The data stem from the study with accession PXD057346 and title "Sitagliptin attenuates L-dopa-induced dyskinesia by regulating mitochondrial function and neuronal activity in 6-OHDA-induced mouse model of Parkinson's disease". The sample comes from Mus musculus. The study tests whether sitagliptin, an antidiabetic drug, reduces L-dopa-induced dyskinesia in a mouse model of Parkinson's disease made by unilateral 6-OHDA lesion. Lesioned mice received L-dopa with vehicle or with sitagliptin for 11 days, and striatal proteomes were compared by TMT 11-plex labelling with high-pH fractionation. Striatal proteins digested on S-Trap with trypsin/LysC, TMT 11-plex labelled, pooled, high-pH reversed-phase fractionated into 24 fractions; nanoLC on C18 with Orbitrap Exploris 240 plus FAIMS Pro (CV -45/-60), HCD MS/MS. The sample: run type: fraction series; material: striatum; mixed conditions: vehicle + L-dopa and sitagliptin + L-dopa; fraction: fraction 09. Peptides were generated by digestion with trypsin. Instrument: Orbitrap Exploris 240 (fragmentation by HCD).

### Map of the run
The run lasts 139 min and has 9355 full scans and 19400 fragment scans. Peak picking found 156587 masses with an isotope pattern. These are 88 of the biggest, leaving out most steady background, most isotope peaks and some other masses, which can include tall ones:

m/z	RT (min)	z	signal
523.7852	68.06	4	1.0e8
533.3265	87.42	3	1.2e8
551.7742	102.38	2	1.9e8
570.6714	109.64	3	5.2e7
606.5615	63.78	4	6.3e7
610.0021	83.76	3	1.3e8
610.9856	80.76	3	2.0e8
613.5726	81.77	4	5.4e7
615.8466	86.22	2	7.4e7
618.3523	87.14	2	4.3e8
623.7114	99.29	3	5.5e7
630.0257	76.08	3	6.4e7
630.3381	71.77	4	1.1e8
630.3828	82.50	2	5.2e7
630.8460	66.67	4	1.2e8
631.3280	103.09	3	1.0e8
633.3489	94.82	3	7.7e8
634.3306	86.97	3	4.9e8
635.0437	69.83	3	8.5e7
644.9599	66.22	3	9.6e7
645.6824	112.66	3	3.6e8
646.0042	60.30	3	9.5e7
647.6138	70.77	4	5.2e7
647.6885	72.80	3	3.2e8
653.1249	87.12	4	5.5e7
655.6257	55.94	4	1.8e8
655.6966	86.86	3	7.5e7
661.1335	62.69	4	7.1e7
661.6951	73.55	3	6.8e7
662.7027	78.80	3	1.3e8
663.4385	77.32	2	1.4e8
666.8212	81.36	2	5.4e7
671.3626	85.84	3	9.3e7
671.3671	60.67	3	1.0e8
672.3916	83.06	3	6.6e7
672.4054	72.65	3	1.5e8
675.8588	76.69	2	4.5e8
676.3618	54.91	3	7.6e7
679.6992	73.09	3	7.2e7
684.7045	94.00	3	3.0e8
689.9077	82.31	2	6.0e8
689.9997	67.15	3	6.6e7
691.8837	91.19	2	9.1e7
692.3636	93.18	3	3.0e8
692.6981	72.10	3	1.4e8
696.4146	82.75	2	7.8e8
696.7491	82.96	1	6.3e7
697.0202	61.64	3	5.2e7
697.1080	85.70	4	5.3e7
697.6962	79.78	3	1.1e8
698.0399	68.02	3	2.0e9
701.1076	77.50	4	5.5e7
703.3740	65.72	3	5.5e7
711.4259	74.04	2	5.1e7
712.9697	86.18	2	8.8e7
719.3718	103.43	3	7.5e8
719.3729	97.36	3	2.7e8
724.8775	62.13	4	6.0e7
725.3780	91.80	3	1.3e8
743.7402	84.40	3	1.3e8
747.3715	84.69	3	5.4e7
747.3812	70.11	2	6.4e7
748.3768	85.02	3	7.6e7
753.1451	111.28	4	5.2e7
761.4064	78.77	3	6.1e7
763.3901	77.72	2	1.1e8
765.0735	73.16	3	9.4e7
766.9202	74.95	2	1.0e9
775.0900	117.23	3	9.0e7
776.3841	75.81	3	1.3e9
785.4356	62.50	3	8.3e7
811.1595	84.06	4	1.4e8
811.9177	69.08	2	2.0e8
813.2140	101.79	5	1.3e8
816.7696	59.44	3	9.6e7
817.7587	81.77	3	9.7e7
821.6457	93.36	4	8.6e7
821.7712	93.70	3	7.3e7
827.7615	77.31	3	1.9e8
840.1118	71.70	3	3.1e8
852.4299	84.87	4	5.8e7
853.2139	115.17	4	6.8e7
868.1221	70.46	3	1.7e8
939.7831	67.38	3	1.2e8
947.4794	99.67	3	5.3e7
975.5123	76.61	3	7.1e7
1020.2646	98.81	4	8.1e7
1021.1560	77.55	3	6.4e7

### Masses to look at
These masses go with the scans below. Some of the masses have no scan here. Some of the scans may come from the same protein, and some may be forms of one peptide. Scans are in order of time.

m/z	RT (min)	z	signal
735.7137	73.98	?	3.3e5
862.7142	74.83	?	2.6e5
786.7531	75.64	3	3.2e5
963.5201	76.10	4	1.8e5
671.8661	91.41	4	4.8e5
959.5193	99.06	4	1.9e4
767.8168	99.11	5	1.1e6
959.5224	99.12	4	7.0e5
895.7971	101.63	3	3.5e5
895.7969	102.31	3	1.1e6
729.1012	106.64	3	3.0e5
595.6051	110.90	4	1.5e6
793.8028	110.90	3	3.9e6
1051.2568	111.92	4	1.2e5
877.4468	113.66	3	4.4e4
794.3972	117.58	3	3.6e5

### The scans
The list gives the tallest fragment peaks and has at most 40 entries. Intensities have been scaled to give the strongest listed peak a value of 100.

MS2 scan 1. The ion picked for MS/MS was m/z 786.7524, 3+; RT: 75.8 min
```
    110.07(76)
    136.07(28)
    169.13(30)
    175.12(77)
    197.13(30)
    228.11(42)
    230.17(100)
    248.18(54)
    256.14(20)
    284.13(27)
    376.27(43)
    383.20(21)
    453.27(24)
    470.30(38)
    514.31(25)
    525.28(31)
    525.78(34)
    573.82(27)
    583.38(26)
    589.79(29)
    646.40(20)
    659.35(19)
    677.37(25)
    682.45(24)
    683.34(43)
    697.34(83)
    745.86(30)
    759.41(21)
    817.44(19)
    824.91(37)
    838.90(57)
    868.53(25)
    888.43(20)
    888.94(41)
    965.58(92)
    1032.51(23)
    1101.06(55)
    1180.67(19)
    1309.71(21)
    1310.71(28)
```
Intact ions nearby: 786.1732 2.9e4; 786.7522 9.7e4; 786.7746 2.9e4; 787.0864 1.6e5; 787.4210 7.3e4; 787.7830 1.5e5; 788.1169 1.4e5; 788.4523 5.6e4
Fragment annotation: 175.12 [y1]; 470.30 [y4]; 583.38 [y5]; 682.45 [y6]; 868.53 [y7]; 965.58 [y8]; 1180.67 [y10]; 1309.71 [y11]; 514.31 [b4]; 677.37 [b5]; 525.28 [b8^2+]; 589.79 [b9^2+]; 697.34 [b11^2+]; 745.86 [b12^2+]; 838.90 [b13^2+]; 888.43 [b14^2+]; 453.27 [y4-NH3]; 1032.51 [b8-NH3]; 169.13 [int. PV-CO]; 197.13 [int. PV]; 256.14 [int. PW-CO]; 284.13 [int. PW]; 383.20 [int. PWV]; 136.07 [immonium Y]; 230.17 [cleaved tag]; 525.78 [b8^2+ isotope]; 888.94 [b14^2+ isotope]; 1310.71 [y11 isotope]
Ranked matches:
#1 [TMT6plex]-GVGAYRTDESQPWVLPVVR	0.99

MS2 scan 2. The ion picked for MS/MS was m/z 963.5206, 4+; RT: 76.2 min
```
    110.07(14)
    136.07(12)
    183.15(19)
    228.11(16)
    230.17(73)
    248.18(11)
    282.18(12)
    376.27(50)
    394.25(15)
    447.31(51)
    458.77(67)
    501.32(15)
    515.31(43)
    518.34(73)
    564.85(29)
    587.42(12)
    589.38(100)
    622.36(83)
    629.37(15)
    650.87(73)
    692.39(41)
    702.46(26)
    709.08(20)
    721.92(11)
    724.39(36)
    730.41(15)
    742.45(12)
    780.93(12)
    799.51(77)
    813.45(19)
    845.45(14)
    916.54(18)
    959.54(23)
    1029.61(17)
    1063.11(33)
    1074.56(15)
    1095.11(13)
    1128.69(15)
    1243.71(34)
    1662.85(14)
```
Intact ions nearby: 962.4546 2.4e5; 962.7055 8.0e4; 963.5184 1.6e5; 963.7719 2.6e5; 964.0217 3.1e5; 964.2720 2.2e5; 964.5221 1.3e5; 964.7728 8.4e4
Fragment annotation: 376.27 [y1]; 447.31 [y2]; 518.34 [y3]; 589.38 [y4]; 702.46 [y5]; 799.51 [y6]; 959.54 [y7]; 1074.56 [y8]; 1662.85 [y13]; 587.42 [b1]; 394.25 [b3^2+]; 916.54 [b4]; 458.77 [b4^2+]; 1029.61 [b5]; 515.31 [b5^2+]; 1128.69 [b6]; 564.85 [b6^2+]; 1243.71 [b7]; 622.36 [b7^2+]; 650.87 [b8^2+]; 724.39 [b9^2+]; 780.93 [b10^2+]; 845.45 [b11^2+]; 1095.11 [b14^2+]; 730.41 [b14^3+]; 501.32 [y3-NH3]; 282.18 [int. PLA]; 629.37 [int. EAAK[TMT6plex]]; 136.07 [immonium Y]; 230.17 [cleaved tag]
Ranked matches:
#1 [TMT6plex]-K[TMT6plex]AEEIVN[Deamidated]GM[Oxidation]IEAAK[TMT6plex]PVYTQDC[Carbamidomethyl]PLAAAK[TMT6plex]	0.99

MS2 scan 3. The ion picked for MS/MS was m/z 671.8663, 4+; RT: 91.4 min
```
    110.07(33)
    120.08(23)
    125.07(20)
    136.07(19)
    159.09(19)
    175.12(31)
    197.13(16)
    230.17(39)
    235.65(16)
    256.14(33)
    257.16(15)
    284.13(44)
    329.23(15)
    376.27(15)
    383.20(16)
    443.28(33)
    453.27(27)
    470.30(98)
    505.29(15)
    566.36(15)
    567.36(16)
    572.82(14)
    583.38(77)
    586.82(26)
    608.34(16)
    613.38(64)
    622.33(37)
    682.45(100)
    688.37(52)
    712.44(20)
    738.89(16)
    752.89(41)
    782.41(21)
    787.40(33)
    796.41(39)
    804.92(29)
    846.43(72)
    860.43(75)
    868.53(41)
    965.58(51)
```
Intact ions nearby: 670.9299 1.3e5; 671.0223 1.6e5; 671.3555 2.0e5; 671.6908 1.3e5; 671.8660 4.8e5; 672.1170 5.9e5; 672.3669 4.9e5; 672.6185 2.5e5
Compared with scan 1, the neutral mass is about 326.20 Da heavier. Recurring here: scan 1's y1, y4, y5, y6, y7 and y8. Shifted by that mass, divided by the ion's charge: scan 1's b8^2+ to 688.37 (b11^2+ here), b9^2+ to 752.89 (b12^2+ here), b11^2+ to 860.43 (b14^2+ here).
Fragment annotation: 175.12 [y1]; 470.30 [y4]; 235.65 [y4^2+]; 583.38 [y5]; 682.45 [y6]; 868.53 [y7]; 965.58 [y8]; 329.23 [b1]; 443.28 [b2]; 613.38 [b4]; 712.44 [b5]; 688.37 [b11^2+]; 752.89 [b12^2+]; 796.41 [b13^2+]; 860.43 [b14^2+]; 257.16 [y2-NH3]; 453.27 [y4-NH3]; 566.36 [y5-NH3]; 787.40 [b13-H2O^2+]; 197.13 [int. PV]; 256.14 [int. PW-CO]; 284.13 [int. PW]; 383.20 [int. PWV]; 136.07 [immonium Y]; 159.09 [immonium W]; 230.17 [cleaved tag]
Ranked matches:
#1 [TMT6plex]-VNLGVGAYRTDESQPWVLPVVR	0.99

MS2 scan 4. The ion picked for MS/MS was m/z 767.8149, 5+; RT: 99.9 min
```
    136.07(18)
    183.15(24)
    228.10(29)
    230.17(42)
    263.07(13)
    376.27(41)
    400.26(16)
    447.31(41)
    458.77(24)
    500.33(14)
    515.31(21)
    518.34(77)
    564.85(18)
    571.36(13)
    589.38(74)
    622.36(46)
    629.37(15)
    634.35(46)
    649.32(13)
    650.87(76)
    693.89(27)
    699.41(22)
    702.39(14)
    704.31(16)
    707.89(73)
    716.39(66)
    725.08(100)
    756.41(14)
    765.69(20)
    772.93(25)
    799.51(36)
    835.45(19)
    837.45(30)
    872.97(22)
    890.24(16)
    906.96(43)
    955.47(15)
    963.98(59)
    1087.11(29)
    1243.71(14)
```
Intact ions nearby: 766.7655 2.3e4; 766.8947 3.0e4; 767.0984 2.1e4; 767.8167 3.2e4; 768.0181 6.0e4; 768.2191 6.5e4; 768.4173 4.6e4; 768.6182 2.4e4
Compared with scan 2, this peptide measures about 16.02 Da lighter. Shared peaks include scan 2's b7, b7^2+, b8^2+, y1, y2, y3, y4 and y6. Shifted by that mass, divided by the ion's charge: that scan's b9^2+ to 716.39, b10^2+ to 772.93, b11^2+ to 837.45, b14^2+ to 1087.11, b14^3+ to 725.08.
Fragment annotation: 376.27 [y1]; 447.31 [y2]; 518.34 [y3]; 589.38 [y4]; 799.51 [y6]; 400.26 [y6^2+]; 458.77 [b4^2+]; 515.31 [b5^2+]; 564.85 [b6^2+]; 1243.71 [b7]; 622.36 [b7^2+]; 650.87 [b8^2+]; 716.39 [b9^2+]; 772.93 [b10^2+]; 837.45 [b11^2+]; 872.97 [b12^2+]; 1087.11 [b14^2+]; 725.08 [b14^3+]; 500.33 [y3-H2O]; 629.37 [int. EAAK[TMT6plex]]; 704.31 [int. PVYTQD]; 136.07 [immonium Y]; 230.17 [cleaved tag]
Ranked matches:
#1 [TMT6plex]-K[TMT6plex]AEEIVN[Deamidated]GMIEAAK[TMT6plex]PVYTQDC[Carbamidomethyl]PLAAAK[TMT6plex]	0.99

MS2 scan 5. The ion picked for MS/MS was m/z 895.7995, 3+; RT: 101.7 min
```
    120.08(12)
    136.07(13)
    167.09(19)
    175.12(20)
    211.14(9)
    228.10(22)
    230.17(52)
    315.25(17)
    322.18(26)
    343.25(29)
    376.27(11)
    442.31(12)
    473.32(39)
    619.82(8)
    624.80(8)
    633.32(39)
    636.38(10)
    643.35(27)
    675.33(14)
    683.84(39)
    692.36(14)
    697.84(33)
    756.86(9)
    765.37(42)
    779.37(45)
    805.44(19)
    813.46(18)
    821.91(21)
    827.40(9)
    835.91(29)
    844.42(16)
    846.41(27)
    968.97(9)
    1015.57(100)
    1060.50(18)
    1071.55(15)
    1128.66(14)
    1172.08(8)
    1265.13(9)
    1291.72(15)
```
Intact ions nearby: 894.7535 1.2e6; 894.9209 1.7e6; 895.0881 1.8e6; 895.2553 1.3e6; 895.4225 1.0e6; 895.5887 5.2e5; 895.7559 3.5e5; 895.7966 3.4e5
Fragment annotation: 175.12 [y1]; 322.18 [y2]; 692.36 [y6]; 805.44 [y7]; 1015.57 [y9]; 1128.66 [y10]; 1291.72 [y11]; 1172.08 [y20^2+]; 343.25 [b1]; 643.35 [b4]; 844.42 [b6]; 1071.55 [b8]; 633.32 [b9^2+]; 697.84 [b10^2+]; 779.37 [b11^2+]; 835.91 [b12^2+]; 675.33 [y6-NH3]; 827.40 [b6-NH3]; 624.80 [b9-NH3^2+]; 315.25 [a1]; 211.14 [int. LP]; 120.08 [immonium F]; 136.07 [immonium Y]; 230.17 [cleaved tag]
Ranked matches:
#1 [TMT6plex]-IANDNSLNH[Carbamidomethyl]EYLPILGLAEFR	0.90

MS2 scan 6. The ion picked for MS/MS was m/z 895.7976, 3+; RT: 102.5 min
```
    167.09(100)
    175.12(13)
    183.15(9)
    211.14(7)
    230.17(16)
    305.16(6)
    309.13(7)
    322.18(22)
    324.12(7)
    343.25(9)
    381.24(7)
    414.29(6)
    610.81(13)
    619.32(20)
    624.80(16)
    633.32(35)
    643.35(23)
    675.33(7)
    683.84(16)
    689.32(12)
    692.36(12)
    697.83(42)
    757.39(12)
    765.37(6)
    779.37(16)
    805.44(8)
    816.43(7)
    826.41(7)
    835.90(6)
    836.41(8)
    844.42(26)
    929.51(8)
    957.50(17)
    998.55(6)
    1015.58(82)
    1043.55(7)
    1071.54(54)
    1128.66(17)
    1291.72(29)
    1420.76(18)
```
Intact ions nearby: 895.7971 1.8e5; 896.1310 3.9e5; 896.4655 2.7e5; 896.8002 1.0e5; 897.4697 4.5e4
Same precursor as scan 5. The peaks in common include scan 5's b12^2+, y1, y2, y6, y7, y9, y10 and y11.
Fragment annotation: 175.12 [y1]; 322.18 [y2]; 692.36 [y6]; 805.44 [y7]; 1015.58 [y9]; 1128.66 [y10]; 1291.72 [y11]; 1420.76 [y12]; 343.25 [b1]; 414.29 [b2]; 643.35 [b4]; 757.39 [b5]; 844.42 [b6]; 957.50 [b7]; 1071.54 [b8]; 633.32 [b9^2+]; 697.83 [b10^2+]; 779.37 [b11^2+]; 835.90 [b12^2+]; 305.16 [y2-NH3]; 998.55 [y9-NH3]; 826.41 [b6-H2O]; 624.80 [b9-NH3^2+]; 689.32 [b10-NH3^2+]; 816.43 [a6]; 929.51 [a7]; 1043.55 [a8]; 183.15 [int. LP-CO]; 211.14 [int. LP]; 309.13 [int. NH[Carbamidomethyl]]; 324.12 [int. H[Carbamidomethyl]E]; 381.24 [int. PILG]; 230.17 [cleaved tag]; 836.41 [b12^2+ isotope]
Ranked matches:
#1 [TMT6plex]-IANDNSLNH[Carbamidomethyl]EYLPILGLAEFR	0.90

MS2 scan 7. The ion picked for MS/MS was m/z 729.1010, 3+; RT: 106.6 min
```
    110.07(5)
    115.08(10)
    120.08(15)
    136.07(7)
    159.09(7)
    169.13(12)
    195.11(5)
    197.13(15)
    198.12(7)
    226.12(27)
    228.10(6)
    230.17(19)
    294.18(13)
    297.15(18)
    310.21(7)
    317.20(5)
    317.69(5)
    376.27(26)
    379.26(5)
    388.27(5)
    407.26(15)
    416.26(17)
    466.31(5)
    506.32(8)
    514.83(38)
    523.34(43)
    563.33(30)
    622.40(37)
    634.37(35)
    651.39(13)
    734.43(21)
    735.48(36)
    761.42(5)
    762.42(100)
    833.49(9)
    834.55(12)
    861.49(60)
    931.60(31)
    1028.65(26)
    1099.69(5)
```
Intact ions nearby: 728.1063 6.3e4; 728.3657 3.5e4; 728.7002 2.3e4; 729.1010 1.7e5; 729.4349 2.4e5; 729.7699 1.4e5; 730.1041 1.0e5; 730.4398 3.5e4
Fragment annotation: 376.27 [y1]; 523.34 [y2]; 622.40 [y3]; 735.48 [y4]; 834.55 [y5]; 931.60 [y6]; 466.31 [y6^2+]; 1028.65 [y7]; 514.83 [y7^2+]; 1099.69 [y8]; 317.20 [b1]; 416.26 [b2]; 563.33 [b3]; 634.37 [b4]; 762.42 [b5]; 861.49 [b6]; 388.27 [a2]; 734.43 [a5]; 833.49 [a6]; 169.13 [int. VP-CO]; 195.11 [int. PP]; 197.13 [int. VP]; 198.12 [int. PQ-CO]; 226.12 [int. PQ]; 294.18 [int. PPV]; 297.15 [int. PQA]; 310.21 [int. PVL]; 407.26 [int. PPVL]; 506.32 [int. PPVLV]; 120.08 [immonium F]; 230.17 [cleaved tag]
Ranked matches:
#1 [TMT6plex]-SVFAQVPQAPPVLVFK[TMT6plex]	0.99

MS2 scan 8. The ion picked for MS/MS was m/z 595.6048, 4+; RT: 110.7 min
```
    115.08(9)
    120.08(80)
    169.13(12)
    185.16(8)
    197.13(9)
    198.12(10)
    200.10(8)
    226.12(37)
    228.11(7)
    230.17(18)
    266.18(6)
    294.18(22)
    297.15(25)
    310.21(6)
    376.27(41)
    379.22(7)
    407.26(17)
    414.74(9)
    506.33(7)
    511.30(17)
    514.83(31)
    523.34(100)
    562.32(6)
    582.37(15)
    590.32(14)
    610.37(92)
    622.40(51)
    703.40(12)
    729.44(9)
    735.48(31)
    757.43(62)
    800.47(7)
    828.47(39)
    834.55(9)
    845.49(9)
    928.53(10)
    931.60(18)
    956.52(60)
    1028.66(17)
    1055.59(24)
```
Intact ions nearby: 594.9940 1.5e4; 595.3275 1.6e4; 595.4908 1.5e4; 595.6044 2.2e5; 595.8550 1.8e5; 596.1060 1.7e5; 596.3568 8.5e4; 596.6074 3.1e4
Compared with scan 7, the neutral mass is about 194.11 Da heavier. Shared peaks include that scan's y1, y2, y3, y4, y5, y6, y7 and y7^2+. Moved by the same mass: that scan's b1 to 511.30 (b3 here), b2 to 610.37 (b4 here), b3 to 757.43 (b5 here), b4 to 828.47 (b6 here), b5 to 956.52 (b7 here).
Fragment annotation: 376.27 [y1]; 523.34 [y2]; 622.40 [y3]; 735.48 [y4]; 834.55 [y5]; 931.60 [y6]; 1028.66 [y7]; 514.83 [y7^2+]; 511.30 [b3]; 610.37 [b4]; 757.43 [b5]; 828.47 [b6]; 956.52 [b7]; 1055.59 [b8]; 582.37 [a4]; 729.44 [a5]; 800.47 [a6]; 928.53 [a7]; 169.13 [int. VP-CO]; 197.13 [int. VP]; 198.12 [int. PQ-CO]; 200.10 [int. AQ]; 226.12 [int. PQ]; 294.18 [int. PPV]; 297.15 [int. PQA]; 310.21 [int. PVL]; 407.26 [int. PPVL]; 506.33 [int. PPVLV]; 590.32 [int. PQAPPV]; 120.08 [immonium F]; 230.17 [cleaved tag]
Ranked matches:
#1 [TMT6plex]-PPSVFAQVPQAPPVLVFK[TMT6plex]	0.99

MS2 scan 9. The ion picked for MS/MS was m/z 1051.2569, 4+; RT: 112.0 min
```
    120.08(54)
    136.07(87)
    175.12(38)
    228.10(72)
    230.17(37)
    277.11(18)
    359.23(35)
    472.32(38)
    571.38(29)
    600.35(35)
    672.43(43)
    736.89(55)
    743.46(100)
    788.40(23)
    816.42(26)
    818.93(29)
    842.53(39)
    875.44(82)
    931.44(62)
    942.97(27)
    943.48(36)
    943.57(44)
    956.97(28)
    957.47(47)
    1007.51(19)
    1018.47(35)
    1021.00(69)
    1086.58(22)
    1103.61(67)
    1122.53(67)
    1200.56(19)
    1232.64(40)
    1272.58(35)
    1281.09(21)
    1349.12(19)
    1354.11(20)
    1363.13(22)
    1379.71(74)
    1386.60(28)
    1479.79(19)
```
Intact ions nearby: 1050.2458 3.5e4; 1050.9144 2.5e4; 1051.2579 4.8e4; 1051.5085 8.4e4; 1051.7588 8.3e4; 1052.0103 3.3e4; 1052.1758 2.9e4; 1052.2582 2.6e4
Fragment annotation: 175.12 [y1]; 359.23 [y3]; 472.32 [y4]; 571.38 [y5]; 672.43 [y6]; 743.46 [y7]; 842.53 [y8]; 943.57 [y9]; 1103.61 [y10]; 1232.64 [y11]; 1379.71 [y12]; 600.35 [b4]; 816.42 [b6]; 931.44 [b7]; 1018.47 [b8]; 736.89 [b10^2+]; 875.44 [b12^2+]; 956.97 [b13^2+]; 1021.00 [b14^2+]; 1281.09 [b20^2+]; 1086.58 [y10-NH3]; 1272.58 [b20-NH3^2+]; 1354.11 [b21-NH3^2+]; 277.11 [int. FE]; 120.08 [immonium F]; 136.07 [immonium Y]; 230.17 [cleaved tag]; 957.47 [b13^2+ isotope]
Ranked matches:
#1 [TMT6plex]-GLEATDDSPK[TMT6plex]YNYQSDSSGSYVFEC[Carbamidomethyl]TVATVLALR	0.99

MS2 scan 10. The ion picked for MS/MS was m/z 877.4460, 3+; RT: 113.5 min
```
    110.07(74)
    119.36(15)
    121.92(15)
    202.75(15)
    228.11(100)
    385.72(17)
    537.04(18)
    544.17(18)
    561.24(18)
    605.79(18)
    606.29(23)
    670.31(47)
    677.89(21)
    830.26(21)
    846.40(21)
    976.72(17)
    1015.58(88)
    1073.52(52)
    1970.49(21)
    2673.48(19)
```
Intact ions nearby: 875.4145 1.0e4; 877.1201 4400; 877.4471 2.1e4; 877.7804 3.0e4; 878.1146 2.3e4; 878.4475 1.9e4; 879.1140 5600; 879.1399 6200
Against scan 6, the neutral mass is about 55.05 Da lighter. Recurring here: that scan's y9. Shifted by that mass, divided by the ion's charge: scan 6's b9^2+ to 605.79, b10^2+ to 670.31.
Fragment annotation: 1015.58 [y9]; 846.40 [b6]; 1073.52 [b8]; 605.79 [b9^2+]; 670.31 [b10^2+]; 110.07 [immonium H]; 606.29 [b9^2+ isotope]
Ranked matches:
#1 [TMT6plex]-IAN[Deamidated]DN[Deamidated]SLNHEYLPILGLAEFR	0.65
#2 [TMT6plex]-IANDN[Deamidated]SLN[Deamidated]HEYLPILGLAEFR	0.10
#3 [TMT6plex]-IAN[Deamidated]DNSLN[Deamidated]HEYLPILGLAEFR	0.05
Too few site-determining ions to place the modification firmly.

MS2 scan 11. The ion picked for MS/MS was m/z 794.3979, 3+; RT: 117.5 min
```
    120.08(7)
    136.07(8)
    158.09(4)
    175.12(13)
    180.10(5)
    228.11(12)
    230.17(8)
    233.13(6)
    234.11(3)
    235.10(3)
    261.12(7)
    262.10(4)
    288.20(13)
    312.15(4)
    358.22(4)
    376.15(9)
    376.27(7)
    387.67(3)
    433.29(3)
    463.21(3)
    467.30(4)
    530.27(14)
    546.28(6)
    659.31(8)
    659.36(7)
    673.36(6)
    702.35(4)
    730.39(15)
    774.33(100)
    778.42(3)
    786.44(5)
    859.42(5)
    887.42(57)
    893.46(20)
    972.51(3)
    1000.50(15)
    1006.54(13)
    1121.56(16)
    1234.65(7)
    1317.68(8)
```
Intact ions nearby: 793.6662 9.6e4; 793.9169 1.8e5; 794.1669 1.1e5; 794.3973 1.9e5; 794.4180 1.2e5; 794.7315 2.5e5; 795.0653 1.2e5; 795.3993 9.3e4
Fragment annotation: 175.12 [y1]; 288.20 [y2]; 546.28 [y4]; 659.36 [y5]; 730.39 [y6]; 893.46 [y7]; 1006.54 [y8]; 1121.56 [y9]; 1234.65 [y10]; 358.22 [b2]; 530.27 [b4]; 659.31 [b5]; 774.33 [b6]; 887.42 [b7]; 1000.50 [b8]; 158.09 [y1-NH3]; 1317.68 [y11-CH4SO]; 859.42 [a7]; 972.51 [a8]; 233.13 [int. IM[Oxidation]-CO]; 235.10 [int. YA]; 261.12 [int. IM[Oxidation]]; 376.15 [int. M[Oxidation]LD]; 463.21 [int. DIYA]; 136.07 [immonium Y]; 230.17 [cleaved tag]
Ranked matches:
#1 [TMT6plex]-GAGDEDLIM[Oxidation]LDIYAIEELR	0.99

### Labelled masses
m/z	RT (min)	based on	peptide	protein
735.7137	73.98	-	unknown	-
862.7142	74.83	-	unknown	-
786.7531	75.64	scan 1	[TMT6plex]-GVGAYRTDESQPWVLPVVR	Got1
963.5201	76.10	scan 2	[TMT6plex]-K[TMT6plex]AEEIVN[Deamidated]GM[Oxidation]IEAAK[TMT6plex]PVYTQDC[Carbamidomethyl]PLAAAK[TMT6plex]	Aars1
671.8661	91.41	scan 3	[TMT6plex]-VNLGVGAYRTDESQPWVLPVVR	Got1
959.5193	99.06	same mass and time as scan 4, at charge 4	[TMT6plex]-K[TMT6plex]AEEIVN[Deamidated]GMIEAAK[TMT6plex]PVYTQDC[Carbamidomethyl]PLAAAK[TMT6plex]	Aars1
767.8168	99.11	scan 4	[TMT6plex]-K[TMT6plex]AEEIVN[Deamidated]GMIEAAK[TMT6plex]PVYTQDC[Carbamidomethyl]PLAAAK[TMT6plex]	Aars1
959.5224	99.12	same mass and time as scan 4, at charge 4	[TMT6plex]-K[TMT6plex]AEEIVN[Deamidated]GMIEAAK[TMT6plex]PVYTQDC[Carbamidomethyl]PLAAAK[TMT6plex]	Aars1
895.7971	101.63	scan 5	[TMT6plex]-IANDNSLNH[Carbamidomethyl]EYLPILGLAEFR	Got1
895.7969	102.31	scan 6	[TMT6plex]-IANDNSLNH[Carbamidomethyl]EYLPILGLAEFR	Got1
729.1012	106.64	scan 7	[TMT6plex]-SVFAQVPQAPPVLVFK[TMT6plex]	Got1
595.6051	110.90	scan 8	[TMT6plex]-PPSVFAQVPQAPPVLVFK[TMT6plex]	Got1
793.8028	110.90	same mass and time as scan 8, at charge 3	[TMT6plex]-PPSVFAQVPQAPPVLVFK[TMT6plex]	Got1
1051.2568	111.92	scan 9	[TMT6plex]-GLEATDDSPK[TMT6plex]YNYQSDSSGSYVFEC[Carbamidomethyl]TVATVLALR	Aars1
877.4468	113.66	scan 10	[TMT6plex]-IAN[Deamidated]DN[Deamidated]SLNHEYLPILGLAEFR (uncertain)	Got1, if the peptide is right
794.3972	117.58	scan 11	[TMT6plex]-GAGDEDLIM[Oxidation]LDIYAIEELR	Aars1

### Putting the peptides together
- Scans 1, 3, 5, 6, 7 and 8: 5 peptides of Aspartate aminotransferase, cytoplasmic (Got1, P05201). These scans cover residues 3-20, 34-55 and 61-81 of its 413 residues. Scan 10 may belong here too.
- Scans 2, 4, 9 and 11: 3 peptides of Alanine--tRNA ligase, cytoplasmic (Aars1, Q8BGQ7). These scans cover residues 456-474, 477-510 and 651-677 of its 968 residues.